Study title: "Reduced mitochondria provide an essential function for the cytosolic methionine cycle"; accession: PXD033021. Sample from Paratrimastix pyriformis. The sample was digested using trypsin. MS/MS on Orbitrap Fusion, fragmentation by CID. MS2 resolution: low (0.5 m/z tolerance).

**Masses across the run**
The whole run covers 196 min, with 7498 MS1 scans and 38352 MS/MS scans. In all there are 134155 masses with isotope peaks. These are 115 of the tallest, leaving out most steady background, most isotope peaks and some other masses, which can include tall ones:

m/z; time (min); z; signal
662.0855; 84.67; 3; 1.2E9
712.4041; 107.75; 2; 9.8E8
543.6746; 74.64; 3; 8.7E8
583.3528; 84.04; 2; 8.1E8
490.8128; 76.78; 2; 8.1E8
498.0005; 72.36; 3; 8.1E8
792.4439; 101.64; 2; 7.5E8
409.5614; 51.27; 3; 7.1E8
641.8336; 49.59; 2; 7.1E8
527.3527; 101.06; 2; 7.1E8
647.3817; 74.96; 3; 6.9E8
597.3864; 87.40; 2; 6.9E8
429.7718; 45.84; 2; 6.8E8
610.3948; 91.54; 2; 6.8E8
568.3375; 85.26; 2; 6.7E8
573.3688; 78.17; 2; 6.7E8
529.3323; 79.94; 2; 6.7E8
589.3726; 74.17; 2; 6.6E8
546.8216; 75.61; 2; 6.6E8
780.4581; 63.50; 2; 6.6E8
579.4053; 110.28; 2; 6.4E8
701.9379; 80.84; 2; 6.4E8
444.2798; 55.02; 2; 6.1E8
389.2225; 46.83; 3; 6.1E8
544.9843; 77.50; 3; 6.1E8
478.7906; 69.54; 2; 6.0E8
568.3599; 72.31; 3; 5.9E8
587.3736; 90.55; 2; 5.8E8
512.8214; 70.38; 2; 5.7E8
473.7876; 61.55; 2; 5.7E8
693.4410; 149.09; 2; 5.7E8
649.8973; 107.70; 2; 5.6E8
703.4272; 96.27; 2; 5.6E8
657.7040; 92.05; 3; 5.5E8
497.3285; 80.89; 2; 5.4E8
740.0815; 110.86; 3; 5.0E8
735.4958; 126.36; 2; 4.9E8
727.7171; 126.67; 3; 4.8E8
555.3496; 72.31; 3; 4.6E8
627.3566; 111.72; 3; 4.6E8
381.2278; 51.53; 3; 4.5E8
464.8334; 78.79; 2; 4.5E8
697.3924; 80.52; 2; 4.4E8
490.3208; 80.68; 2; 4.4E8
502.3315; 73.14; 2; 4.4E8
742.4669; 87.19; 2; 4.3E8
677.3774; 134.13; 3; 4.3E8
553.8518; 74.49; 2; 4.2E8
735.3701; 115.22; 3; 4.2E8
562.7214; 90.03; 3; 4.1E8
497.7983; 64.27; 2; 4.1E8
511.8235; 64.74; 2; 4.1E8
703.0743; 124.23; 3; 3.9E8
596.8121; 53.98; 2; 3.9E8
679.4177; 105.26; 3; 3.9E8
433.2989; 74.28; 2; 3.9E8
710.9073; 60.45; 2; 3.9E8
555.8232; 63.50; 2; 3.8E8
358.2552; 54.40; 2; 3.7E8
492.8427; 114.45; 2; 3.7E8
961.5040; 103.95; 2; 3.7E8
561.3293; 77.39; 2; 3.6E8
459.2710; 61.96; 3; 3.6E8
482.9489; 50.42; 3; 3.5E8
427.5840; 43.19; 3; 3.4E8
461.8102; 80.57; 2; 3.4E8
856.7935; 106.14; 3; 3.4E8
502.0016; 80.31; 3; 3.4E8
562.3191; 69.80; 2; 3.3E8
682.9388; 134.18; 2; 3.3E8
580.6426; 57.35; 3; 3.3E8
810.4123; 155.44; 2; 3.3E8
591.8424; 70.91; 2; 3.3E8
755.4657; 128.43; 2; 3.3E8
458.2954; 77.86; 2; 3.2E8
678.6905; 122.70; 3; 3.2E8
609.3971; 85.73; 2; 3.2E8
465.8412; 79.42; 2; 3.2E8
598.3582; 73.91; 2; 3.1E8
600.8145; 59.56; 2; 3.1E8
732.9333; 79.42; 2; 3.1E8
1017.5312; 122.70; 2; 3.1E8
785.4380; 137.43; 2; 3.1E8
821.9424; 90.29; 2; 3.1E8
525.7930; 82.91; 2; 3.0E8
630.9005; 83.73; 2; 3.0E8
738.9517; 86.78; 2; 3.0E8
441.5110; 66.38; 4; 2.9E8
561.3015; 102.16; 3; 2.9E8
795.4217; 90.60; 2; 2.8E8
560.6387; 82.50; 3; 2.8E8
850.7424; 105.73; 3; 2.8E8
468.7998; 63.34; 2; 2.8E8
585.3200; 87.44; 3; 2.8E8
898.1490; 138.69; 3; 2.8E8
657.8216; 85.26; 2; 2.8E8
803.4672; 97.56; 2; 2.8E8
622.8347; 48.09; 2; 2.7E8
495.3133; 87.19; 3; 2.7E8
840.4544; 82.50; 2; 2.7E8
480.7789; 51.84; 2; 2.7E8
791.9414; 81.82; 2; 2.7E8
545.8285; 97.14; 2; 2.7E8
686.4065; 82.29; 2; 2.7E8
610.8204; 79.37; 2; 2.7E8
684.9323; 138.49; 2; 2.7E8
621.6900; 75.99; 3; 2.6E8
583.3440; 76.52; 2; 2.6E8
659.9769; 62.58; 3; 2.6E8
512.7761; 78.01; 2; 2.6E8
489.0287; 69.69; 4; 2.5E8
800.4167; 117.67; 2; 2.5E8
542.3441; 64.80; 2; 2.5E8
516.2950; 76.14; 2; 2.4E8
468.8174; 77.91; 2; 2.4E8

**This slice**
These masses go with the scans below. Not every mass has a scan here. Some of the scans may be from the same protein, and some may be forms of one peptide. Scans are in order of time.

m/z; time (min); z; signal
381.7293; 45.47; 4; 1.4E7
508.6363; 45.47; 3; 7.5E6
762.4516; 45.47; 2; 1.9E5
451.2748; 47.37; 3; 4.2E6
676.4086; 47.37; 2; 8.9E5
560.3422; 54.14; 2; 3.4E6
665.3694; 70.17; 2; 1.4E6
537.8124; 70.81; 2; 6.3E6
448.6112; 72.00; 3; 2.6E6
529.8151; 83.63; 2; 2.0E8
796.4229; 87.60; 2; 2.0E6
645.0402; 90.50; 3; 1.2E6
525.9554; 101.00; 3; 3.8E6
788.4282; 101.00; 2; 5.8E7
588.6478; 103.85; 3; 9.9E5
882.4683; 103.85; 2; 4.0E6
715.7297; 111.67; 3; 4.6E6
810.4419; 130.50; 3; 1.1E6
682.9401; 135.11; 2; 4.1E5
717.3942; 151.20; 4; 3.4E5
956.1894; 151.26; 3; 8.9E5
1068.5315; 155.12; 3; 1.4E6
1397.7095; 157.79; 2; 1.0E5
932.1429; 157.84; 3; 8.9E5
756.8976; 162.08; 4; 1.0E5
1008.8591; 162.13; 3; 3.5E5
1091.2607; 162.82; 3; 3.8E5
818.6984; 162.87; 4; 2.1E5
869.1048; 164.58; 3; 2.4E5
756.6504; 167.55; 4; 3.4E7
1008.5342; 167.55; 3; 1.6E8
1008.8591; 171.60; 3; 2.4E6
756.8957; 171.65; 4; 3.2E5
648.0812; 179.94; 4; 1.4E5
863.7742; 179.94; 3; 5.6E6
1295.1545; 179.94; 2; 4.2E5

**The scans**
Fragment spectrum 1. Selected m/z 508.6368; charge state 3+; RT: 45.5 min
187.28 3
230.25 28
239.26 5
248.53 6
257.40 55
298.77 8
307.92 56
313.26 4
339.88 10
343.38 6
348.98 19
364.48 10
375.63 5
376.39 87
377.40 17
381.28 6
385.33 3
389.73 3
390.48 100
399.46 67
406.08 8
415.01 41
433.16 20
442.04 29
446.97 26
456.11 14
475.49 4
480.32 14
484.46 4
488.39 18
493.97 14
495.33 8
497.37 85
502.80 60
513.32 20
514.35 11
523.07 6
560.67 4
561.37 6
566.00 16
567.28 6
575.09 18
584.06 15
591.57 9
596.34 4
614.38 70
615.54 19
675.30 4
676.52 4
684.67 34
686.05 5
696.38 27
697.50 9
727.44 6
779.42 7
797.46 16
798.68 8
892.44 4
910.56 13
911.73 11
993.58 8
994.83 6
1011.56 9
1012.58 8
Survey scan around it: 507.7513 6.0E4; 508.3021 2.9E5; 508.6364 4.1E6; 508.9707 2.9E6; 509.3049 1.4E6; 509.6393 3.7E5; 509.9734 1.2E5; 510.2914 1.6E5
Possible identities:
1. [TMT6plex]-LHSETITHK[TMT6plex]: 99%
From: Acetyl-CoA synthetase (PAPYR_1269, A0ABQ8UX06)
Peak annotations: 376.39 is y1 | 513.32 is y2 | 257.40 is y2^2+ | 614.38 is y3 | 307.92 is y3^2+ | 727.44 is y4 | 364.48 is y4^2+ | 415.01 is y5^2+ | 523.07 is y7^2+ | 591.57 is y8^2+ | 343.38 is b1 | 480.32 is b2 | 567.28 is b3 | 696.38 is b4 | 797.46 is b5 | 399.46 is b5^2+ | 910.56 is b6 | 456.11 is b6^2+ | 1011.56 is b7 | 575.09 is b8^2+ | 495.33 is y2-18 | 596.34 is y3-18 | 339.88 is b4-18^2+ | 779.42 is b5-18 | 390.48 is b5-18^2+ | 892.44 is b6-18 | 446.97 is b6-18^2+ | 993.58 is b7-18 | 497.37 is b7-18^2+ | 566.00 is b8-18^2+ | 348.98 is b4^2+ or y7^3+ | 502.80 is precursor-18^3+ | 377.40 is y1 isotope | 615.54 is y3 isotope | 697.50 is b4 isotope

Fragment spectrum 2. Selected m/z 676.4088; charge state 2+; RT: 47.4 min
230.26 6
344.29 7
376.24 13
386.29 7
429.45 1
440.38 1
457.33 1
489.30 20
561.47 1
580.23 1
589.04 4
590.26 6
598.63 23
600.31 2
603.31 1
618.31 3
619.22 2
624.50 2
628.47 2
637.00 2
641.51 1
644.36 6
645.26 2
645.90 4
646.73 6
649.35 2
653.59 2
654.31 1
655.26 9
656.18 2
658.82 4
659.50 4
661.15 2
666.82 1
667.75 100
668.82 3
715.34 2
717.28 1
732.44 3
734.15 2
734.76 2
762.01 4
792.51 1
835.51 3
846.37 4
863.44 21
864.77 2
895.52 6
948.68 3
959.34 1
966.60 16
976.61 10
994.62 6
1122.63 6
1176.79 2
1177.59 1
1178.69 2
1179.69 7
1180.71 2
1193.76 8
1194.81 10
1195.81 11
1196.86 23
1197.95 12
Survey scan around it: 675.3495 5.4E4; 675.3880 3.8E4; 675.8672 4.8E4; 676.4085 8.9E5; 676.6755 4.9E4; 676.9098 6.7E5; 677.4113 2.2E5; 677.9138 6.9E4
Possible identities:
1. [TMT6plex]-RAYNEIK[TMT6plex]: 95%
From: Acetyl-CoA synthetase (PAPYR_1269, A0ABQ8UX06)
Peak annotations: 376.24 is y1 | 489.30 is y2 | 618.31 is y3 | 732.44 is y4 | 895.52 is y5 | 966.60 is y6 | 386.29 is b1 | 863.44 is b5 | 976.61 is b6 | 846.37 is b5-17 | 835.51 is a5 | 667.75 is precursor-18^2+

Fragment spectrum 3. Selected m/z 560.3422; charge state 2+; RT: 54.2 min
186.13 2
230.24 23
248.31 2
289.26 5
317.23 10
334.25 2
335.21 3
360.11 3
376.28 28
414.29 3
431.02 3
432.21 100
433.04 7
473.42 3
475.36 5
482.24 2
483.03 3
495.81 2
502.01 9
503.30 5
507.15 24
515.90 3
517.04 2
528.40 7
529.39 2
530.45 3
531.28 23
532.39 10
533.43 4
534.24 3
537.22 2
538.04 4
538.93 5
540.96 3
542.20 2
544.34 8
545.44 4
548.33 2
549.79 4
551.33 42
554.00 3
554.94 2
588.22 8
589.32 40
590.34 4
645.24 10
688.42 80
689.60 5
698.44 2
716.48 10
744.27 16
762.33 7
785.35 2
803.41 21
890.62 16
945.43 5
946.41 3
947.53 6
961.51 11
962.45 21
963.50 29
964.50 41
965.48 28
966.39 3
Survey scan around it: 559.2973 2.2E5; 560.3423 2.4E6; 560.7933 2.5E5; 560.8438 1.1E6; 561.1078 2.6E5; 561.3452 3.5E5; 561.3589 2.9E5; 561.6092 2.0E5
Possible identities:
1. [TMT6plex]-SDVGGVK[TMT6plex]: 99%
From: Acetyl-CoA synthetase (PAPYR_1269, A0ABQ8UX06)
Peak annotations: 376.28 is y1 | 475.36 is y2 | 589.32 is y4 | 688.42 is y5 | 803.41 is y6 | 317.23 is b1 | 432.21 is b2 | 531.28 is b3 | 588.22 is b4 | 645.24 is b5 | 744.27 is b6 | 785.35 is y6-18 | 414.29 is b2-18 | 289.26 is a1 | 503.30 is a3 | 551.33 is precursor-18^2+ | 433.04 is b2 isotope | 590.34 is y4 isotope | 689.60 is y5 isotope

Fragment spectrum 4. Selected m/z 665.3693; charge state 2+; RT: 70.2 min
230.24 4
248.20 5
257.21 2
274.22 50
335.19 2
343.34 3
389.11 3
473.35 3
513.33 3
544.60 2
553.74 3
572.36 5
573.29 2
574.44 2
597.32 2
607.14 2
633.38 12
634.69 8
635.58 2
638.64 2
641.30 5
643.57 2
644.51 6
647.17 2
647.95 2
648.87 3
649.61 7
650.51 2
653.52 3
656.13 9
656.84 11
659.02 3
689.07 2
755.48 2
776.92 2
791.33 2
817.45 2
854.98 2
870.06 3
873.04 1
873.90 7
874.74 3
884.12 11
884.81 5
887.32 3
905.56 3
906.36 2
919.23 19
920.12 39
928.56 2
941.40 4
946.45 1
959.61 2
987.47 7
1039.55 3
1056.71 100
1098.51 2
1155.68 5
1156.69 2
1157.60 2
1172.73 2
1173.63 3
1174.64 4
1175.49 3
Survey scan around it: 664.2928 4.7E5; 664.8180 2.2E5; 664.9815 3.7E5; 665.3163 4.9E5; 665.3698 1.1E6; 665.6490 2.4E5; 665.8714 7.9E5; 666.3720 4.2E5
Possible identities:
1. [TMT6plex]-LGLQNGEDVR: 98%
From: Acetyl-CoA synthetase (PAPYR_1269, A0ABQ8UX06)
Peak annotations: 274.22 is y2 | 389.11 is y3 | 987.47 is y9 | 343.34 is b1 | 513.33 is b3 | 641.30 is b4 | 755.48 is b5 | 941.40 is b7 | 1056.71 is b8 | 1155.68 is b9 | 257.21 is y2-17 | 1039.55 is b8-17 | 656.13 is precursor-18^2+ | 1156.69 is b9 isotope

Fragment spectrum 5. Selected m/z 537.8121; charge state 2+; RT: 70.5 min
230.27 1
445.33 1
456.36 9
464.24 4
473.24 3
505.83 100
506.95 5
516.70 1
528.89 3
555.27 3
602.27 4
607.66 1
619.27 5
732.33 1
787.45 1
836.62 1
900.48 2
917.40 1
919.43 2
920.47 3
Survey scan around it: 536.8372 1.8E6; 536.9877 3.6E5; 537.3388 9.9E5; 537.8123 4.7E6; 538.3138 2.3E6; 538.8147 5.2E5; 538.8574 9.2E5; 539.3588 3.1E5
Possible identities:
1. [TMT6plex]-LM[Oxidation]EPALR: 90%
From: Acetyl-CoA synthetase (PAPYR_1269, A0ABQ8UX06)
Peak annotations: 456.36 is y4 | 619.27 is b3 | 787.45 is b5 | 900.48 is b6 | 473.24 is b2-17 | 602.27 is b3-17 | 528.89 is precursor-18^2+

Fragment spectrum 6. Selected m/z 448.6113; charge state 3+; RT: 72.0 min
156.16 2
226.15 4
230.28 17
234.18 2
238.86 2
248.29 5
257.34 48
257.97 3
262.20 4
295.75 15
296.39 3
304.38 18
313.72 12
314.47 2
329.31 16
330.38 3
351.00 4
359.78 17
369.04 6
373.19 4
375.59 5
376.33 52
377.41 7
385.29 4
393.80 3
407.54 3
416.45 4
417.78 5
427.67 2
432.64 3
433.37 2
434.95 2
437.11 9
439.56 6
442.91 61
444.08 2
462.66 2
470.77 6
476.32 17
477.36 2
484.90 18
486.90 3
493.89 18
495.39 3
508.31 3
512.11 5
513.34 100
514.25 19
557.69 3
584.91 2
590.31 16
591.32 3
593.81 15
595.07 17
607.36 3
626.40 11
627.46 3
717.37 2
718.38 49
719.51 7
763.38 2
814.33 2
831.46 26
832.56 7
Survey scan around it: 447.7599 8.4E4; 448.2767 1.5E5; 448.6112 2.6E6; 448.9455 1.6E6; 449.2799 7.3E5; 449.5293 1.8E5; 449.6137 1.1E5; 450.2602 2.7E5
Possible identities:
1. [TMT6plex]-VFNQLHK[TMT6plex]: 99%
From: Acetyl-CoA synthetase (PAPYR_1269, A0ABQ8UX06)
Peak annotations: 376.33 is y1 | 513.34 is y2 | 257.34 is y2^2+ | 626.40 is y3 | 313.72 is y3^2+ | 508.31 is y6^2+ | 329.31 is b1 | 476.32 is b2 | 590.31 is b3 | 295.75 is b3^2+ | 718.38 is b4 | 359.78 is b4^2+ | 831.46 is b5 | 484.90 is b6^2+ | 442.91 is precursor-18^3+ | 377.41 is y1 isotope | 477.36 is b2 isotope | 514.25 is y2 isotope | 591.32 is b3 isotope | 627.46 is y3 isotope | 719.51 is b4 isotope | 832.56 is b5 isotope

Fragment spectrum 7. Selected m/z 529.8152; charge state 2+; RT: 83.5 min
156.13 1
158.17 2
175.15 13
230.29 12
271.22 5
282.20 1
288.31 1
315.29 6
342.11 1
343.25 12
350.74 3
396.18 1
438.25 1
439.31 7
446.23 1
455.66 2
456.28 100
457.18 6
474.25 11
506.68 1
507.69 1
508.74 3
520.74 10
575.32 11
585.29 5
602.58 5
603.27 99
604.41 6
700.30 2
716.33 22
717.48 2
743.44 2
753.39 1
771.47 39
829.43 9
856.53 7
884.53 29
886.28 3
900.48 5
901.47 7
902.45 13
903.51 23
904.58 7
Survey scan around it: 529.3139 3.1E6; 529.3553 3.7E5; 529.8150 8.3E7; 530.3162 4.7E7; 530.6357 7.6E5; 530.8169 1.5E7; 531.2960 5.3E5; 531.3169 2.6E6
Relative to scan 5, this peptide measures about 15.99 Da lighter. Recurring here: that scan's y4. Shifted by that mass: that scan's b3 to 603.27, b5 to 771.47, b6 to 884.53.
Possible identities:
1. [TMT6plex]-LMEPALR: 99%
From: Acetyl-CoA synthetase (PAPYR_1269, A0ABQ8UX06)
Peak annotations: 175.15 is y1 | 456.28 is y4 | 716.33 is y6 | 343.25 is b1 | 474.25 is b2 | 603.27 is b3 | 771.47 is b5 | 884.53 is b6 | 158.17 is y1-17 | 271.22 is y2-17 | 439.31 is y4-17 | 753.39 is b5-18 | 315.29 is a1 | 575.32 is a3 | 743.44 is a5 | 856.53 is a6 | 520.74 is precursor-18^2+ | 457.18 is y4 isotope | 604.41 is b3 isotope | 717.48 is y6 isotope

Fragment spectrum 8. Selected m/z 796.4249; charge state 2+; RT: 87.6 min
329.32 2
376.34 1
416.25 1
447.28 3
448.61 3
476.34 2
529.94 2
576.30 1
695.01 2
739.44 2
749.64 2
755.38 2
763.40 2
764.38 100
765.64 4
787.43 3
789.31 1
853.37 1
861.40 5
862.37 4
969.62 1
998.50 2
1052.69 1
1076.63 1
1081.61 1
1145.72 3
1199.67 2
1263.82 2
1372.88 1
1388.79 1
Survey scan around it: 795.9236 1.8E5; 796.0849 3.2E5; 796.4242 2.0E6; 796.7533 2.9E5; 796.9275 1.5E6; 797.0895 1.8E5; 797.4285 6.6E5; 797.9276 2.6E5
Possible identities:
1. [TMT6plex]-VFM[Oxidation]TEYEAK[TMT6plex]: 90%
From: Acetyl-CoA synthetase (PAPYR_1269, A0ABQ8UX06)
Peak annotations: 376.34 is y1 | 447.28 is y2 | 739.44 is y4 | 1263.82 is y8 | 1145.72 is b7 | 1199.67 is b8-17 | 448.61 is a2 | 787.43 is precursor-18^2+

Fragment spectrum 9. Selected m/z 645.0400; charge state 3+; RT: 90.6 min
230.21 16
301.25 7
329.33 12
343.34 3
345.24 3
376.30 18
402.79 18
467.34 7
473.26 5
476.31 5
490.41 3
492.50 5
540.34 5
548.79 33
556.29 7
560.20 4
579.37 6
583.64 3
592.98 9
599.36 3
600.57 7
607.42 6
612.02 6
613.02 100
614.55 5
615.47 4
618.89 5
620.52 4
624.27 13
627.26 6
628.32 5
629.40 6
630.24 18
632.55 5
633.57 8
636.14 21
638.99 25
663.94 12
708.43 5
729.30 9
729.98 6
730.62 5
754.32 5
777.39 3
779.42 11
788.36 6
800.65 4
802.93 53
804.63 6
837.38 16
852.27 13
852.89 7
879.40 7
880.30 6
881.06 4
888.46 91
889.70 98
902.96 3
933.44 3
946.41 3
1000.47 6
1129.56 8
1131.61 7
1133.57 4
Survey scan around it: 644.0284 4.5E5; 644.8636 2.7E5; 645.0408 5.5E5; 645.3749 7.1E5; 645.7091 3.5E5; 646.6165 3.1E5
Possible identities:
1. [TMT6plex]-VFMTEYEAK[TMT6plex]K[TMT6plex]: 99%
From: Acetyl-CoA synthetase (PAPYR_1269, A0ABQ8UX06)
Peak annotations: 376.30 is y1 | 804.63 is y3 | 402.79 is y3^2+ | 548.79 is y5^2+ | 613.02 is y6^2+ | 663.94 is y7^2+ | 729.30 is y8^2+ | 802.93 is y9^2+ | 329.33 is b1 | 476.31 is b2 | 607.42 is b3 | 708.43 is b4 | 837.38 is b5 | 1000.47 is b6 | 1129.56 is b7 | 779.42 is b9^2+ | 301.25 is a1 | 579.37 is a3 | 638.99 is precursor-18^3+

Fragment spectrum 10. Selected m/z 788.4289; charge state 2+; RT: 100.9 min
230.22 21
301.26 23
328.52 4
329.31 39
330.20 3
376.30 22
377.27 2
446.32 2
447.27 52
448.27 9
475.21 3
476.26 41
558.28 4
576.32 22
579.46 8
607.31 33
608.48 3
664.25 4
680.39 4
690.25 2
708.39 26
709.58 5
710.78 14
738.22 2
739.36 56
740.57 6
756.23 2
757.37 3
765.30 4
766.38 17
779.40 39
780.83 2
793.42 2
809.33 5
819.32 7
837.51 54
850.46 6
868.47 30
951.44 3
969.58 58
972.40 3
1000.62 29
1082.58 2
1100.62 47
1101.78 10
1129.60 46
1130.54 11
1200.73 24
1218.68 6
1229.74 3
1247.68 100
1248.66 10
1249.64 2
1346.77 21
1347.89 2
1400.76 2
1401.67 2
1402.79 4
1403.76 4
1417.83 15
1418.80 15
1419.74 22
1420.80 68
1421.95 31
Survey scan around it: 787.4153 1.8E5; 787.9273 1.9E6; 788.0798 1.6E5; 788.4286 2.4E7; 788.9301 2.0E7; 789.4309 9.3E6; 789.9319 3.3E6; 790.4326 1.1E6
Compared with scan 8, this peptide measures about 15.99 Da lighter. Recurring here: scan 8's y1, y2 and y4. Shifted by that mass: that scan's b7 to 1129.60, y8 to 1247.68.
Possible identities:
1. [TMT6plex]-VFMTEYEAK[TMT6plex]: 99%
From: Acetyl-CoA synthetase (PAPYR_1269, A0ABQ8UX06)
Peak annotations: 376.30 is y1 | 447.27 is y2 | 576.32 is y3 | 739.36 is y4 | 868.47 is y5 | 969.58 is y6 | 1100.62 is y7 | 1247.68 is y8 | 329.31 is b1 | 476.26 is b2 | 607.31 is b3 | 708.39 is b4 | 837.51 is b5 | 1000.62 is b6 | 1129.60 is b7 | 1200.73 is b8 | 850.46 is y5-18 | 951.44 is y6-18 | 1082.58 is y7-18 | 1229.74 is y8-18 | 819.32 is b5-18 | 301.26 is a1 | 579.46 is a3 | 680.39 is a4 | 779.40 is precursor-18^2+ | 377.27 is y1 isotope | 608.48 is b3 isotope | 709.58 is b4 isotope | 1101.78 is y7 isotope | 1130.54 is b7 isotope | 1248.66 is y8 isotope

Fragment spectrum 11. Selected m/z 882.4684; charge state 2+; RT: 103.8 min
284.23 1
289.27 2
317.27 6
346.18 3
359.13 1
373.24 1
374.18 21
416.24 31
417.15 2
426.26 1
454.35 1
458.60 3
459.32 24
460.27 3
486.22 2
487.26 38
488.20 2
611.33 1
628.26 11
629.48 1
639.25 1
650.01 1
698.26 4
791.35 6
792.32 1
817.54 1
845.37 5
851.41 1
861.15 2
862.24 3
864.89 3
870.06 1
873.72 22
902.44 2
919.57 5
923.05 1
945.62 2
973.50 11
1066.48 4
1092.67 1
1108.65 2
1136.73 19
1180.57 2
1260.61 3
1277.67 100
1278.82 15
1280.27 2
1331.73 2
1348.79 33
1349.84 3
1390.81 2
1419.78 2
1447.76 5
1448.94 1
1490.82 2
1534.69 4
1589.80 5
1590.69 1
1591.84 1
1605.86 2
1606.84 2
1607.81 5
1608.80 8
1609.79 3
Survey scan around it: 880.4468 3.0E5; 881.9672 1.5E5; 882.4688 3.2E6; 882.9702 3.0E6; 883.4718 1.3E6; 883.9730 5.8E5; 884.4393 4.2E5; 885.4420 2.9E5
Possible identities:
1. [TMT6plex]-SGIPNFQYPDAAVR: 99%
From: Acetyl-CoA synthetase (PAPYR_1269, A0ABQ8UX06)
Peak annotations: 416.24 is y4 | 628.26 is y6 | 791.35 is y7 | 919.57 is y8 | 1066.48 is y9 | 1180.57 is y10 | 1277.67 is y11 | 1447.76 is y13 | 317.27 is b1 | 374.18 is b2 | 487.26 is b3 | 698.26 is b5 | 845.37 is b6 | 973.50 is b7 | 1136.73 is b8 | 1348.79 is b10 | 1490.82 is b12 | 1589.80 is b13 | 1260.61 is y11-17 | 289.27 is a1 | 346.18 is a2 | 459.32 is a3 | 1108.65 is a8 | 873.72 is precursor-18^2+ | 417.15 is y4 isotope | 488.20 is b3 isotope | 792.32 is y7 isotope | 1278.82 is y11 isotope | 1349.84 is b10 isotope | 1448.94 is y13 isotope | 1590.69 is b13 isotope

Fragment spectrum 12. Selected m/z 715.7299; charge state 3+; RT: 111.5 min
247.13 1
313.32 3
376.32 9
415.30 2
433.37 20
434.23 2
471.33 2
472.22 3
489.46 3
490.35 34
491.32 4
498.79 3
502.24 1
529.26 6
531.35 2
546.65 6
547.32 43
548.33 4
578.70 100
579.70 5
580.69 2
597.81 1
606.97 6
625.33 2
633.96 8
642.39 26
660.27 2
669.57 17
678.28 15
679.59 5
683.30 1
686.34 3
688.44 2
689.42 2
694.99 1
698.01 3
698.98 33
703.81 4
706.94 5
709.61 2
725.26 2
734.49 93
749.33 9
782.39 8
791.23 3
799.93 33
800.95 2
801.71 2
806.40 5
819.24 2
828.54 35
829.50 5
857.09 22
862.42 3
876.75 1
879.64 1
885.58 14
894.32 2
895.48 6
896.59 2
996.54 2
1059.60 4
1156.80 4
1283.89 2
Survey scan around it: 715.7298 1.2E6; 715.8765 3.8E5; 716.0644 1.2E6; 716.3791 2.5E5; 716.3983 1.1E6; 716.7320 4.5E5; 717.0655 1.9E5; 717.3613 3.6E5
Possible identities:
1. [TMT6plex]-NAGGPGVLTTDALAMGGGK[TMT6plex]: 99%
From: Acetyl-CoA synthetase (PAPYR_1269, A0ABQ8UX06)
Peak annotations: 376.32 is y1 | 433.37 is y2 | 490.35 is y3 | 547.32 is y4 | 678.28 is y5 | 749.33 is y6 | 862.42 is y7 | 472.22 is b3 | 782.39 is b7 | 895.48 is b8 | 996.54 is b9 | 498.79 is b9^2+ | 606.97 is b11^2+ | 642.39 is b12^2+ | 698.98 is b13^2+ | 734.49 is b14^2+ | 799.93 is b15^2+ | 828.54 is b16^2+ | 885.58 is b18^2+ | 857.09 is b17^2+ or y17-18^2+ | 434.23 is y2 isotope | 491.32 is y3 isotope | 548.33 is y4 isotope | 896.59 is b8 isotope

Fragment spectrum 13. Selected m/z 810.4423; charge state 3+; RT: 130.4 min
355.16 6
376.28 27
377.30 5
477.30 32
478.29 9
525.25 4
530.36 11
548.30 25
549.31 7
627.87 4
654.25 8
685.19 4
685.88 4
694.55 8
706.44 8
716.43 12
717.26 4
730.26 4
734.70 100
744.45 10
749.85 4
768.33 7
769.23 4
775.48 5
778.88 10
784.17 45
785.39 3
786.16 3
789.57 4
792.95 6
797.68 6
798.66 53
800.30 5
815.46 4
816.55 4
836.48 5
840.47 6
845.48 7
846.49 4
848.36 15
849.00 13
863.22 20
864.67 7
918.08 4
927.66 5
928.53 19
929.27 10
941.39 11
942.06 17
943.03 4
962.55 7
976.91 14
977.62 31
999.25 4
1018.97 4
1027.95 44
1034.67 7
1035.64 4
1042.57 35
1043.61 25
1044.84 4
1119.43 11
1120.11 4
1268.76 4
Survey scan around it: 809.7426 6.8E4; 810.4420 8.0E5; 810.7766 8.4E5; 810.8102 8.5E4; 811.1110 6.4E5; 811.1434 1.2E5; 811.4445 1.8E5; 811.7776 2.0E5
Possible identities:
1. [TMT6plex]-GQTEVALNPEQAVEWATK[TMT6plex]: 99%
From: Acetyl-CoA synthetase (PAPYR_1269, A0ABQ8UX06)
Peak annotations: 376.28 is y1 | 477.30 is y2 | 548.30 is y3 | 962.55 is y6 | 694.55 is y10^2+ | 744.45 is b5 | 815.46 is b6 | 928.53 is b7 | 1042.57 is b8 | 1268.76 is b10 | 734.70 is b12^2+ | 784.17 is b13^2+ | 848.36 is b14^2+ | 941.39 is b15^2+ | 976.91 is b16^2+ | 1027.95 is b17^2+ | 530.36 is y3-18 | 845.48 is y5-18 | 716.43 is y4-18 or a5 | 377.30 is y1 isotope | 478.29 is y2 isotope | 549.31 is y3 isotope | 1043.61 is b8 isotope

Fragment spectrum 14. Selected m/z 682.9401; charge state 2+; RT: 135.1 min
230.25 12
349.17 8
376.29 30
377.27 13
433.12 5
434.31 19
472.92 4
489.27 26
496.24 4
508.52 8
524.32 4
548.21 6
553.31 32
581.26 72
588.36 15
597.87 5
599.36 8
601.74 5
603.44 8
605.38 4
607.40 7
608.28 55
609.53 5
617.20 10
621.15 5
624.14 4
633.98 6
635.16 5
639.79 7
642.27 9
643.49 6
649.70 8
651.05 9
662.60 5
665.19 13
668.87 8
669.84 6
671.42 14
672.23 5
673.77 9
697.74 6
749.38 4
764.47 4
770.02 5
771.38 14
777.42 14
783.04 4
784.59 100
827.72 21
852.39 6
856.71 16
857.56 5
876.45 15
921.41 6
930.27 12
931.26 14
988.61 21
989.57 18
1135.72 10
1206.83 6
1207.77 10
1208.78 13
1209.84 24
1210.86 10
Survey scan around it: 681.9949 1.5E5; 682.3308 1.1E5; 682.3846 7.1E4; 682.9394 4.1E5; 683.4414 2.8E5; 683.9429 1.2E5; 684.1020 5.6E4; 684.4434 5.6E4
Possible identities:
1. [TMT6plex]-FGFPVVLK[TMT6plex]: 99%
From: Acetyl-CoA synthetase (PAPYR_1269, A0ABQ8UX06)
Peak annotations: 376.29 is y1 | 489.27 is y2 | 588.36 is y3 | 784.59 is y5 | 988.61 is y7 | 434.31 is b2 | 581.26 is b3 | 777.42 is b5 | 876.45 is b6 | 349.17 is a1 | 553.31 is a3 | 749.38 is a5 | 673.77 is precursor-18^2+

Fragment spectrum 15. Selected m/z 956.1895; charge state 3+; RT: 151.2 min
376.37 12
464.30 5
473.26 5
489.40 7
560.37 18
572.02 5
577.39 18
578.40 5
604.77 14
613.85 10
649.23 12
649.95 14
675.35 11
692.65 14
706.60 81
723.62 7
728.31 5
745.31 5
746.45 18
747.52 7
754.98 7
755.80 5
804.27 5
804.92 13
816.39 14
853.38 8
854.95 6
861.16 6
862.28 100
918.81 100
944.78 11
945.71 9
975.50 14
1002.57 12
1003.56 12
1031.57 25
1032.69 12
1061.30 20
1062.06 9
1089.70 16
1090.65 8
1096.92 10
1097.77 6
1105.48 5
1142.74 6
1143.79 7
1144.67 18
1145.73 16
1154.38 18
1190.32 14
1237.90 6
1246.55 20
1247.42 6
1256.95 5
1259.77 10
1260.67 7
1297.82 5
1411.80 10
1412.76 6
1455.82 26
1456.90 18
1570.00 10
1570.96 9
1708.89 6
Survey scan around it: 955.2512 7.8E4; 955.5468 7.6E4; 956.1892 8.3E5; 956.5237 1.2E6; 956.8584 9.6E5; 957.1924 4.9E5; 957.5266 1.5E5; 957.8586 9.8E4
Possible identities:
1. [TMT6plex]-SFLPAAWSHANPVDILGDADAIK[TMT6plex]: 99%
From: Acetyl-CoA synthetase (PAPYR_1269, A0ABQ8UX06)
Peak annotations: 376.37 is y1 | 489.40 is y2 | 560.37 is y3 | 675.35 is y4 | 746.45 is y5 | 1031.57 is y8 | 1144.67 is y9 | 1259.77 is y10 | 1455.82 is y12 | 1570.00 is y13 | 464.30 is b2 | 577.39 is b3 | 745.31 is b5 | 816.39 is b6 | 1002.57 is b7 | 1089.70 is b8 | 613.85 is b9^2+ | 1297.82 is b10 | 649.23 is b10^2+ | 1411.80 is b11 | 706.60 is b11^2+ | 754.98 is b12^2+ | 804.92 is b13^2+ | 862.28 is b14^2+ | 918.81 is b15^2+ | 975.50 is b16^2+ | 1003.56 is b17^2+ | 1154.38 is b20^2+ | 1246.55 is b22^2+ | 1061.30 is b18^2+ or y18^2+ | 1096.92 is b19^2+ or y19^2+ | 578.40 is b3 isotope | 747.52 is y5 isotope | 1032.69 is y8 isotope | 1090.65 is b8 isotope | 1260.67 is y10 isotope | 1412.76 is b11 isotope | 1456.90 is y12 isotope | 1570.96 is y13 isotope

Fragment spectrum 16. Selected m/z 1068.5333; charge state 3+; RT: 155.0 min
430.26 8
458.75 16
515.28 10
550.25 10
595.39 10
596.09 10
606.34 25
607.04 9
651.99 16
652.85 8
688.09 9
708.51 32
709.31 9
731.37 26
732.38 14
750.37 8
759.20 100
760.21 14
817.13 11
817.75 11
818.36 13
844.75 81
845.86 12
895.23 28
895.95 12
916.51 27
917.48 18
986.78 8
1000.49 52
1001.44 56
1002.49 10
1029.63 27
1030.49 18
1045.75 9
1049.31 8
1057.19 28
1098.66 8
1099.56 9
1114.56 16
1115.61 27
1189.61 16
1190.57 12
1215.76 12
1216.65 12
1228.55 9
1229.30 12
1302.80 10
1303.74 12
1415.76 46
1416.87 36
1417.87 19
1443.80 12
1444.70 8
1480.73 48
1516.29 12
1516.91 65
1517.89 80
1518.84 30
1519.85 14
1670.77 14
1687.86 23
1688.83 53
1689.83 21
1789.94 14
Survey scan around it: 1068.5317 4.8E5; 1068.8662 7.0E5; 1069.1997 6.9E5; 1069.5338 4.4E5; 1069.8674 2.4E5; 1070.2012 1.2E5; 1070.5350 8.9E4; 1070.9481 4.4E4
Possible identities:
1. [TMT6plex]-DANTDAVLC[Carbamidomethyl]ILTPQDMTN[Deamidated]PTATAEAIAR: 55%
2. [TMT6plex]-DANTDAVLC[Carbamidomethyl]ILTPQ[Deamidated]DMTNPTATAEAIAR: 25%
3. none of these: 20%
The site of the modification is ambiguous.
From: Acetyl-CoA synthetase (PAPYR_1269, A0ABQ8UX06), if the peptide is right
Peak annotations under the best match: 430.26 is y4 | 731.37 is y7 | 1000.49 is y10 | 1115.61 is y11 | 1216.65 is y12 | 1687.86 is y16 | 844.75 is y16^2+ | 895.23 is y17^2+ | 916.51 is b7 | 458.75 is b7^2+ | 1029.63 is b8 | 515.28 is b8^2+ | 1189.61 is b9 | 1302.80 is b10 | 651.99 is b10^2+ | 1415.76 is b11 | 708.51 is b11^2+ | 1516.91 is b12 | 759.20 is b12^2+ | 1098.66 is y11-17 | 1670.77 is y16-17 | 732.38 is y7 isotope | 917.48 is b7 isotope | 1030.49 is b8 isotope | 1190.57 is b9 isotope | 1416.87 is b11 isotope

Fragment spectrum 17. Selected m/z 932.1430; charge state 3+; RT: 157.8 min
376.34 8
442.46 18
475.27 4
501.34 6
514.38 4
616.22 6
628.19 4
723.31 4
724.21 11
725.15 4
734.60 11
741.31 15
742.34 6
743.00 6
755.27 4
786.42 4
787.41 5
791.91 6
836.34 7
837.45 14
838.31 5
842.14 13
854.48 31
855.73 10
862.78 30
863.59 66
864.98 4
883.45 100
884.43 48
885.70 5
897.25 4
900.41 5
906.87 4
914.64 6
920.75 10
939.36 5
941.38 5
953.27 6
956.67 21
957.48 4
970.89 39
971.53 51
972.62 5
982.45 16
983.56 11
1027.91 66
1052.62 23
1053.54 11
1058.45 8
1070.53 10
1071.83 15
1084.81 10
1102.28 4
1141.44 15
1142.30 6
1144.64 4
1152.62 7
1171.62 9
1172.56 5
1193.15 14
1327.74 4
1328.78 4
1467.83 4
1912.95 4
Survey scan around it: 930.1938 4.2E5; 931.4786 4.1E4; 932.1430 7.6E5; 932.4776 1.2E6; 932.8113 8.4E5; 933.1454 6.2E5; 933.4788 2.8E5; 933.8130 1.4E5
Possible identities:
1. ATELVNLLSEPC[Carbamidomethyl]PEC[Carbamidomethyl]VVPGLDLAAAR: 90%
From: Acetyl-CoA synthetase (PAPYR_1269, A0ABQ8UX06)
Peak annotations: 501.34 is y5 | 616.22 is y6 | 786.42 is y8 | 883.45 is y9 | 442.46 is y9^2+ | 982.45 is y10 | 1467.83 is y14 | 734.60 is y14^2+ | 862.78 is y16^2+ | 970.89 is y18^2+ | 1027.91 is y19^2+ | 1141.44 is y21^2+ | 514.38 is b5 | 628.19 is b6 | 741.31 is b7 | 854.48 is b8 | 941.38 is b9 | 1070.53 is b10 | 1327.74 is b12 | 906.87 is b16^2+ | 956.67 is b17^2+ | 723.31 is b7-18 | 837.45 is b8-17 | 1052.62 is b10-18 | 742.34 is b7 isotope | 838.31 is b8-17 isotope | 884.43 is y9 isotope | 983.56 is y10 isotope | 1328.78 is b12 isotope

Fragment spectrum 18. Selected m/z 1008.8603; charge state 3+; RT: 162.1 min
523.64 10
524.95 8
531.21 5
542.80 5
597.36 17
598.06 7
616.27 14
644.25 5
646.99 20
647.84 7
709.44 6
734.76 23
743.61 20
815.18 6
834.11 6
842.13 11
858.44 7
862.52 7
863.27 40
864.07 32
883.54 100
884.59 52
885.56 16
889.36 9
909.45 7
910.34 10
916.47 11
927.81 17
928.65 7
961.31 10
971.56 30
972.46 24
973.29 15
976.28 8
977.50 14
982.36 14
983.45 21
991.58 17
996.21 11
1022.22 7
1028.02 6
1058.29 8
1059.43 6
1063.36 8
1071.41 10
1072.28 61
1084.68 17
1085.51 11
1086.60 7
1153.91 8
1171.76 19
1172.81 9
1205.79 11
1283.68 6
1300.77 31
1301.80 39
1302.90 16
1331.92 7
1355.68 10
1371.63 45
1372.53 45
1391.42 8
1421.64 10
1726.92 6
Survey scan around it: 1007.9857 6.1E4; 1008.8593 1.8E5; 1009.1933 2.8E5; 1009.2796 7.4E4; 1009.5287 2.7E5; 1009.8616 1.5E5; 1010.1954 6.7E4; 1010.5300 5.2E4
Against scan 17, the neutral mass is about 230.15 Da heavier. Recurring here: that scan's y6, y9, y14^2+ and y16^2+. Moved by the same mass: that scan's b6 to 858.44, b7 to 971.56, b8 to 1084.68, b9 to 1171.76, b10 to 1300.77.
Possible identities:
1. [TMT6plex]-ATELVN[Deamidated]LLSEPC[Carbamidomethyl]PEC[Carbamidomethyl]VVPGLDLAAAR: 90%
From: Acetyl-CoA synthetase (PAPYR_1269, A0ABQ8UX06)
Peak annotations: 616.27 is y6 | 883.54 is y9 | 734.76 is y14^2+ | 863.27 is y16^2+ | 927.81 is y17^2+ | 531.21 is b3 | 743.61 is b5 | 858.44 is b6 | 971.56 is b7 | 1084.68 is b8 | 1171.76 is b9 | 1300.77 is b10 | 1022.22 is b16^2+ | 1071.41 is b17^2+ | 1283.68 is b10-17 | 884.59 is y9 isotope | 1085.51 is b8 isotope | 1172.81 is b9 isotope

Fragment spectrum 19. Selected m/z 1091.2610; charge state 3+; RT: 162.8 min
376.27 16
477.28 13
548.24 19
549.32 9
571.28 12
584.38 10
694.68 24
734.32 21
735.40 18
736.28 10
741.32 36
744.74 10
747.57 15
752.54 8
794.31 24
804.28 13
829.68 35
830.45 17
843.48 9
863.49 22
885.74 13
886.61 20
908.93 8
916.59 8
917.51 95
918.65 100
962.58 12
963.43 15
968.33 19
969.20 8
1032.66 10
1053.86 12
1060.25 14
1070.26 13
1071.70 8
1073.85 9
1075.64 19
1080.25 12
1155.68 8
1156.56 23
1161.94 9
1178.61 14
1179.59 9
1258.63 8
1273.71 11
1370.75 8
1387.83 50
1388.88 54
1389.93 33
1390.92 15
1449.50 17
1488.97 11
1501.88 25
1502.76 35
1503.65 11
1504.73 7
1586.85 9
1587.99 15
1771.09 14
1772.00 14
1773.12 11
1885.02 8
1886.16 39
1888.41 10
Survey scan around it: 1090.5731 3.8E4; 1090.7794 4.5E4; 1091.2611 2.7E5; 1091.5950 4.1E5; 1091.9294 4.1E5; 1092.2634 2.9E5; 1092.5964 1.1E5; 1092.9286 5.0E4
Relative to scan 13, this peptide measures about 842.46 Da heavier. The peaks in common include scan 13's y1, y2, y3, y6 and y10^2+. Shifted by that mass, divided by the ion's charge: scan 13's b5 to 1586.85 (b14 here), b7 to 1771.09 (b16 here), b8 to 1885.02 (b17 here), b12^2+ to 1155.68 (b21^2+ here).
Possible identities:
1. [TMT6plex]-VLAAYGLPGGQ[Deamidated]TEVALNPEQAVEWATK[TMT6plex]: 90%
From: Acetyl-CoA synthetase (PAPYR_1269, A0ABQ8UX06)
Peak annotations: 376.27 is y1 | 477.28 is y2 | 548.24 is y3 | 734.32 is y4 | 863.49 is y5 | 962.58 is y6 | 1387.83 is y10 | 694.68 is y10^2+ | 1501.88 is y11 | 843.48 is y13^2+ | 584.38 is b4 | 747.57 is b5 | 804.28 is b6 | 917.51 is b7 | 1071.70 is b9 | 744.74 is b13^2+ | 1586.85 is b14 | 794.31 is b14^2+ | 829.68 is b15^2+ | 1771.09 is b16 | 1885.02 is b17 | 1155.68 is b21^2+ | 1273.71 is y9-17 | 1370.75 is y10-17 | 1772.00 is b16 isotope

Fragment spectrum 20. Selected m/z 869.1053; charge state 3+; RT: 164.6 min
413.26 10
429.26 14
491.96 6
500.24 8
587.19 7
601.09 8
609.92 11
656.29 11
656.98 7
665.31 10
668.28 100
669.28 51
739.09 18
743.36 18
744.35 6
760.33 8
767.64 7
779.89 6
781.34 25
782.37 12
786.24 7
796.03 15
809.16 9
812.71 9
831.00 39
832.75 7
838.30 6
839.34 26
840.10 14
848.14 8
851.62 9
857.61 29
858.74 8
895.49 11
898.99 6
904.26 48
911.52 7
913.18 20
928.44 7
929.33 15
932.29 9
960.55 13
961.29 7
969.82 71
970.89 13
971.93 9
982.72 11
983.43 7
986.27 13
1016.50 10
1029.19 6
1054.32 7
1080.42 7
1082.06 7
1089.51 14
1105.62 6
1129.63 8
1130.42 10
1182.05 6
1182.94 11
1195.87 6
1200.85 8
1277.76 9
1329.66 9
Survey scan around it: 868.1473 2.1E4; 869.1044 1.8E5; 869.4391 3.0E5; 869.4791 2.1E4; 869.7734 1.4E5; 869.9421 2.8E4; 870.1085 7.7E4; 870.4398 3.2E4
Possible identities:
1. [TMT6plex]-LAEISPAAM[Oxidation]AEFNSFLPAAWSH: 99%
From: Acetyl-CoA synthetase (PAPYR_1269, A0ABQ8UX06)
Peak annotations: 429.26 is y3 | 500.24 is y4 | 668.28 is y6 | 781.34 is y7 | 928.44 is y8 | 812.71 is y14^2+ | 848.14 is y15^2+ | 932.29 is y17^2+ | 656.29 is b4 | 743.36 is b5 | 911.52 is b7 | 982.72 is b8 | 1329.66 is b11 | 665.31 is b11^2+ | 796.03 is b13^2+ | 913.18 is b15^2+ | 969.82 is b16^2+ | 1089.51 is b19^2+ | 1182.05 is b20^2+ | 904.26 is b15-18^2+ | 960.55 is b16-18^2+ | 739.09 is y13^2+ or b12^2+ | 669.28 is y6 isotope | 744.35 is b5 isotope | 782.37 is y7 isotope

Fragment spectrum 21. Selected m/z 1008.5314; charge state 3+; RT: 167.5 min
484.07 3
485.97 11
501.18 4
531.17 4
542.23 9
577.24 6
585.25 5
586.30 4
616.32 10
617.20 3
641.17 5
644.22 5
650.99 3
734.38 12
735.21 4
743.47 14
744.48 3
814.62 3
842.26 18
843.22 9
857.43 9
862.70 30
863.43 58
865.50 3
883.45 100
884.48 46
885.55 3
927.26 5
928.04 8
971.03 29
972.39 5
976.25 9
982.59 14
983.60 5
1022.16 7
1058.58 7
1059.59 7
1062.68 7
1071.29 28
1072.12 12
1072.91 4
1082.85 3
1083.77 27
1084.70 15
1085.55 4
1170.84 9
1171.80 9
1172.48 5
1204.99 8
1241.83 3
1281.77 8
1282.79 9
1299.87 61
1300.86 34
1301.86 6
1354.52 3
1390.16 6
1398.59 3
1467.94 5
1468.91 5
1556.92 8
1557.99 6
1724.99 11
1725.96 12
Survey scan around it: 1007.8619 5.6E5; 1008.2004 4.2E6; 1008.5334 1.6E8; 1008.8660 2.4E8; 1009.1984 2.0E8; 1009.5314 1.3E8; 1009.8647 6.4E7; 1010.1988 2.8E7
Relative to scan 17, this peptide measures about 229.17 Da heavier. Recurring here: scan 17's y5, y6, y9, y10, y14, y14^2+, y16^2+ and y18^2+. Shifted by that mass: scan 17's b5 to 743.47, b6 to 857.43, b8 to 1083.77, b9 to 1170.84, b10 to 1299.87.
Possible identities:
1. [TMT6plex]-ATELVNLLSEPC[Carbamidomethyl]PEC[Carbamidomethyl]VVPGLDLAAAR: 99%
From: Acetyl-CoA synthetase (PAPYR_1269, A0ABQ8UX06)
Peak annotations: 501.18 is y5 | 616.32 is y6 | 883.45 is y9 | 982.59 is y10 | 1241.83 is y12 | 1467.94 is y14 | 734.38 is y14^2+ | 814.62 is y15^2+ | 1724.99 is y16 | 862.70 is y16^2+ | 971.03 is y18^2+ | 531.17 is b3 | 743.47 is b5 | 857.43 is b6 | 485.97 is b7^2+ | 1083.77 is b8 | 1170.84 is b9 | 1299.87 is b10 | 1556.92 is b12 | 1071.29 is b17^2+ | 1204.99 is b20^2+ | 1354.52 is b23^2+ | 865.50 is y9-18 | 1281.77 is b10-18 | 1282.79 is b10-17 | 617.20 is y6 isotope | 744.48 is b5 isotope | 884.48 is y9 isotope | 983.60 is y10 isotope | 1084.70 is b8 isotope | 1171.80 is b9 isotope | 1300.86 is b10 isotope | 1468.91 is y14 isotope | 1557.99 is b12 isotope | 1725.96 is y16 isotope

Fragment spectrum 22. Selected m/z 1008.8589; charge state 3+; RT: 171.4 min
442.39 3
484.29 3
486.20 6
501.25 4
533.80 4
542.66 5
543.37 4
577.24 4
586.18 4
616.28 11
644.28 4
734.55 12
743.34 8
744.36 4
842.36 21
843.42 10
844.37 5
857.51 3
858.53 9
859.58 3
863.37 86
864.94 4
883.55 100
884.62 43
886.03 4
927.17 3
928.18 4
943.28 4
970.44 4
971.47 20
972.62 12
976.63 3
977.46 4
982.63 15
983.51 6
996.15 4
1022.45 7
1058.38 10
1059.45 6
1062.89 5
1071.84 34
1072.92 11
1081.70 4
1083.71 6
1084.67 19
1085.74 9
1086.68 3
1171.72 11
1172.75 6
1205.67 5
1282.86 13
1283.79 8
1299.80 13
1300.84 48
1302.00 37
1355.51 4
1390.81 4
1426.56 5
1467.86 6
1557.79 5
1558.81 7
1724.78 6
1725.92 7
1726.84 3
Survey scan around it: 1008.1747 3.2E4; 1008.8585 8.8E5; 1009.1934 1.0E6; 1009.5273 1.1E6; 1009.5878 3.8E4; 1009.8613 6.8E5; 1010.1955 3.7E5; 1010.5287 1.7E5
Same precursor as scan 18, but 9 min later. The peaks in common include that scan's b8, b9, b10, b17^2+, y6, y9, y14^2+ and y16^2+.
Possible identities:
1. [TMT6plex]-ATELVN[Deamidated]LLSEPC[Carbamidomethyl]PEC[Carbamidomethyl]VVPGLDLAAAR: 95%
From: Acetyl-CoA synthetase (PAPYR_1269, A0ABQ8UX06)
Peak annotations: 501.25 is y5 | 616.28 is y6 | 883.55 is y9 | 442.39 is y9^2+ | 982.63 is y10 | 1081.70 is y11 | 1467.86 is y14 | 734.55 is y14^2+ | 1724.78 is y16 | 863.37 is y16^2+ | 644.28 is b4 | 743.34 is b5 | 858.53 is b6 | 1084.67 is b8 | 1171.72 is b9 | 1300.84 is b10 | 1557.79 is b12 | 1071.84 is b17^2+ | 484.29 is y5-17 | 1282.86 is b10-18 | 744.36 is b5 isotope | 859.58 is b6 isotope | 884.62 is y9 isotope | 983.51 is y10 isotope | 1085.74 is b8 isotope | 1172.75 is b9 isotope | 1302.00 is b10 isotope | 1725.92 is y16 isotope

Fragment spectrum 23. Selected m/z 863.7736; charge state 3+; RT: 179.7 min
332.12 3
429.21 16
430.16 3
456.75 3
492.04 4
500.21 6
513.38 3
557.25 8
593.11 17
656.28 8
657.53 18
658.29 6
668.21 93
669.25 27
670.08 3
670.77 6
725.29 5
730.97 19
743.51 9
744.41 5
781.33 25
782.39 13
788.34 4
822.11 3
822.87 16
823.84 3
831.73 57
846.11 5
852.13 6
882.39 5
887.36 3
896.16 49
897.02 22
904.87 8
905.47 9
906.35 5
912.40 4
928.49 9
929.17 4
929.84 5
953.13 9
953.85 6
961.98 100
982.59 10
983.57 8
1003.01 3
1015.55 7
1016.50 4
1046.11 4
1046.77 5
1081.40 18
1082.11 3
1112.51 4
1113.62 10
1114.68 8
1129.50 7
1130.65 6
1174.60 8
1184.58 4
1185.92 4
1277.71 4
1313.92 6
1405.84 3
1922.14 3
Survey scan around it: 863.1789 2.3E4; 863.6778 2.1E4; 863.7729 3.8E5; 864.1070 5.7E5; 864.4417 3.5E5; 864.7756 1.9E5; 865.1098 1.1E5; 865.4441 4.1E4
Against scan 20, this peptide measures about 16.00 Da lighter. Shared peaks include that scan's b4, b5, b8, y3, y4, y6, y7 and y8. Moved by the same mass, divided by the ion's charge: scan 20's b11^2+ to 657.53, b15^2+ to 904.87, b16^2+ to 961.98, b19^2+ to 1081.40.
Possible identities:
1. [TMT6plex]-LAEISPAAMAEFNSFLPAAWSH: 99%
From: Acetyl-CoA synthetase (PAPYR_1269, A0ABQ8UX06)
Peak annotations: 429.21 is y3 | 500.21 is y4 | 668.21 is y6 | 781.33 is y7 | 928.49 is y8 | 1015.55 is y9 | 1129.50 is y10 | 656.28 is b4 | 743.51 is b5 | 982.59 is b8 | 1113.62 is b9 | 557.25 is b9^2+ | 1184.58 is b10 | 593.11 is b10^2+ | 657.53 is b11^2+ | 730.97 is b12^2+ | 831.73 is b14^2+ | 904.87 is b15^2+ | 1922.14 is b16 | 961.98 is b16^2+ | 1081.40 is b19^2+ | 1174.60 is b20^2+ | 1112.51 is y10-17 | 896.16 is b15-18^2+ | 822.87 is b14-18^2+ or b14-17^2+ | 430.16 is y3 isotope | 669.25 is y6 isotope | 744.41 is b5 isotope | 782.39 is y7 isotope | 983.57 is b8 isotope | 1016.50 is y9 isotope | 1114.68 is b9 isotope | 1130.65 is y10 isotope

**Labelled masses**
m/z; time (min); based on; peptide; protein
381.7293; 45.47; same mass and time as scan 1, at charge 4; [TMT6plex]-LHSETITHK[TMT6plex]; Acetyl-CoA synthetase (A0ABQ8UX06)
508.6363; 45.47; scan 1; [TMT6plex]-LHSETITHK[TMT6plex]; Acetyl-CoA synthetase (A0ABQ8UX06)
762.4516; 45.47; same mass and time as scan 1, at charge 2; [TMT6plex]-LHSETITHK[TMT6plex]; Acetyl-CoA synthetase (A0ABQ8UX06)
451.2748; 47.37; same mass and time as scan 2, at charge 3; [TMT6plex]-RAYNEIK[TMT6plex]; Acetyl-CoA synthetase (A0ABQ8UX06)
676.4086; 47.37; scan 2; [TMT6plex]-RAYNEIK[TMT6plex]; Acetyl-CoA synthetase (A0ABQ8UX06)
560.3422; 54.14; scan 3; [TMT6plex]-SDVGGVK[TMT6plex]; Acetyl-CoA synthetase (A0ABQ8UX06)
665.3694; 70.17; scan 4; [TMT6plex]-LGLQNGEDVR; Acetyl-CoA synthetase (A0ABQ8UX06)
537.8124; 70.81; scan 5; [TMT6plex]-LM[Oxidation]EPALR; Acetyl-CoA synthetase (A0ABQ8UX06)
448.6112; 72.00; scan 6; [TMT6plex]-VFNQLHK[TMT6plex]; Acetyl-CoA synthetase (A0ABQ8UX06)
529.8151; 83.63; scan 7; [TMT6plex]-LMEPALR; Acetyl-CoA synthetase (A0ABQ8UX06)
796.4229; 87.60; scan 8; [TMT6plex]-VFM[Oxidation]TEYEAK[TMT6plex]; Acetyl-CoA synthetase (A0ABQ8UX06)
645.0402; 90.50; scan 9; [TMT6plex]-VFMTEYEAK[TMT6plex]K[TMT6plex]; Acetyl-CoA synthetase (A0ABQ8UX06)
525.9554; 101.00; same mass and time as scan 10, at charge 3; [TMT6plex]-VFMTEYEAK[TMT6plex]; Acetyl-CoA synthetase (A0ABQ8UX06)
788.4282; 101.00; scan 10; [TMT6plex]-VFMTEYEAK[TMT6plex]; Acetyl-CoA synthetase (A0ABQ8UX06)
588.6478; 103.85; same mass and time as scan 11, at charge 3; [TMT6plex]-SGIPNFQYPDAAVR; Acetyl-CoA synthetase (A0ABQ8UX06)
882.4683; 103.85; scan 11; [TMT6plex]-SGIPNFQYPDAAVR; Acetyl-CoA synthetase (A0ABQ8UX06)
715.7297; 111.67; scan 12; [TMT6plex]-NAGGPGVLTTDALAMGGGK[TMT6plex]; Acetyl-CoA synthetase (A0ABQ8UX06)
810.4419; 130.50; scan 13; [TMT6plex]-GQTEVALNPEQAVEWATK[TMT6plex]; Acetyl-CoA synthetase (A0ABQ8UX06)
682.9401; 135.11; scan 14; [TMT6plex]-FGFPVVLK[TMT6plex]; Acetyl-CoA synthetase (A0ABQ8UX06)
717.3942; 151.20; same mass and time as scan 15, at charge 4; [TMT6plex]-SFLPAAWSHANPVDILGDADAIK[TMT6plex]; Acetyl-CoA synthetase (A0ABQ8UX06)
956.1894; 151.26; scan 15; [TMT6plex]-SFLPAAWSHANPVDILGDADAIK[TMT6plex]; Acetyl-CoA synthetase (A0ABQ8UX06)
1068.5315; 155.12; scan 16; [TMT6plex]-DANTDAVLC[Carbamidomethyl]ILTPQDMTN[Deamidated]PTATAEAIAR (uncertain); Acetyl-CoA synthetase (A0ABQ8UX06), if the peptide is right
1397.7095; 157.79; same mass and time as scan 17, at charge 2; ATELVNLLSEPC[Carbamidomethyl]PEC[Carbamidomethyl]VVPGLDLAAAR; Acetyl-CoA synthetase (A0ABQ8UX06)
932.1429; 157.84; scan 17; ATELVNLLSEPC[Carbamidomethyl]PEC[Carbamidomethyl]VVPGLDLAAAR; Acetyl-CoA synthetase (A0ABQ8UX06)
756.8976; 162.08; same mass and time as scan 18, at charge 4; [TMT6plex]-ATELVN[Deamidated]LLSEPC[Carbamidomethyl]PEC[Carbamidomethyl]VVPGLDLAAAR; Acetyl-CoA synthetase (A0ABQ8UX06)
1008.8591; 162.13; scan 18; [TMT6plex]-ATELVN[Deamidated]LLSEPC[Carbamidomethyl]PEC[Carbamidomethyl]VVPGLDLAAAR; Acetyl-CoA synthetase (A0ABQ8UX06)
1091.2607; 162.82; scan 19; [TMT6plex]-VLAAYGLPGGQ[Deamidated]TEVALNPEQAVEWATK[TMT6plex]; Acetyl-CoA synthetase (A0ABQ8UX06)
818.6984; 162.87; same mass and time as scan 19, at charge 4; [TMT6plex]-VLAAYGLPGGQ[Deamidated]TEVALNPEQAVEWATK[TMT6plex]; Acetyl-CoA synthetase (A0ABQ8UX06)
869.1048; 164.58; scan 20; [TMT6plex]-LAEISPAAM[Oxidation]AEFNSFLPAAWSH; Acetyl-CoA synthetase (A0ABQ8UX06)
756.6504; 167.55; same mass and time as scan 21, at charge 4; [TMT6plex]-ATELVNLLSEPC[Carbamidomethyl]PEC[Carbamidomethyl]VVPGLDLAAAR; Acetyl-CoA synthetase (A0ABQ8UX06)
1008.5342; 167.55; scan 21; [TMT6plex]-ATELVNLLSEPC[Carbamidomethyl]PEC[Carbamidomethyl]VVPGLDLAAAR; Acetyl-CoA synthetase (A0ABQ8UX06)
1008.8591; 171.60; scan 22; [TMT6plex]-ATELVN[Deamidated]LLSEPC[Carbamidomethyl]PEC[Carbamidomethyl]VVPGLDLAAAR; Acetyl-CoA synthetase (A0ABQ8UX06)
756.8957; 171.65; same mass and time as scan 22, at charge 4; [TMT6plex]-ATELVN[Deamidated]LLSEPC[Carbamidomethyl]PEC[Carbamidomethyl]VVPGLDLAAAR; Acetyl-CoA synthetase (A0ABQ8UX06)
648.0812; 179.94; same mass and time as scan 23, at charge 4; [TMT6plex]-LAEISPAAMAEFNSFLPAAWSH; Acetyl-CoA synthetase (A0ABQ8UX06)
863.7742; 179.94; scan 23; [TMT6plex]-LAEISPAAMAEFNSFLPAAWSH; Acetyl-CoA synthetase (A0ABQ8UX06)
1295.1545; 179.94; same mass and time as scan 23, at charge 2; [TMT6plex]-LAEISPAAMAEFNSFLPAAWSH; Acetyl-CoA synthetase (A0ABQ8UX06)

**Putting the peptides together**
- Scans 1, 2, 3, 4, 5, 6, 7, 8, 9, 10, 11, 12, 13, 14, 15, 17, 18, 19, 20, 21, 22 and 23: 16 peptides of Acetyl-CoA synthetase (PAPYR_1269, A0ABQ8UX06). These scans cover residues 438-492, 562-608, 614-620 and 624-701 of its 862 residues. Scan 16 may belong here too.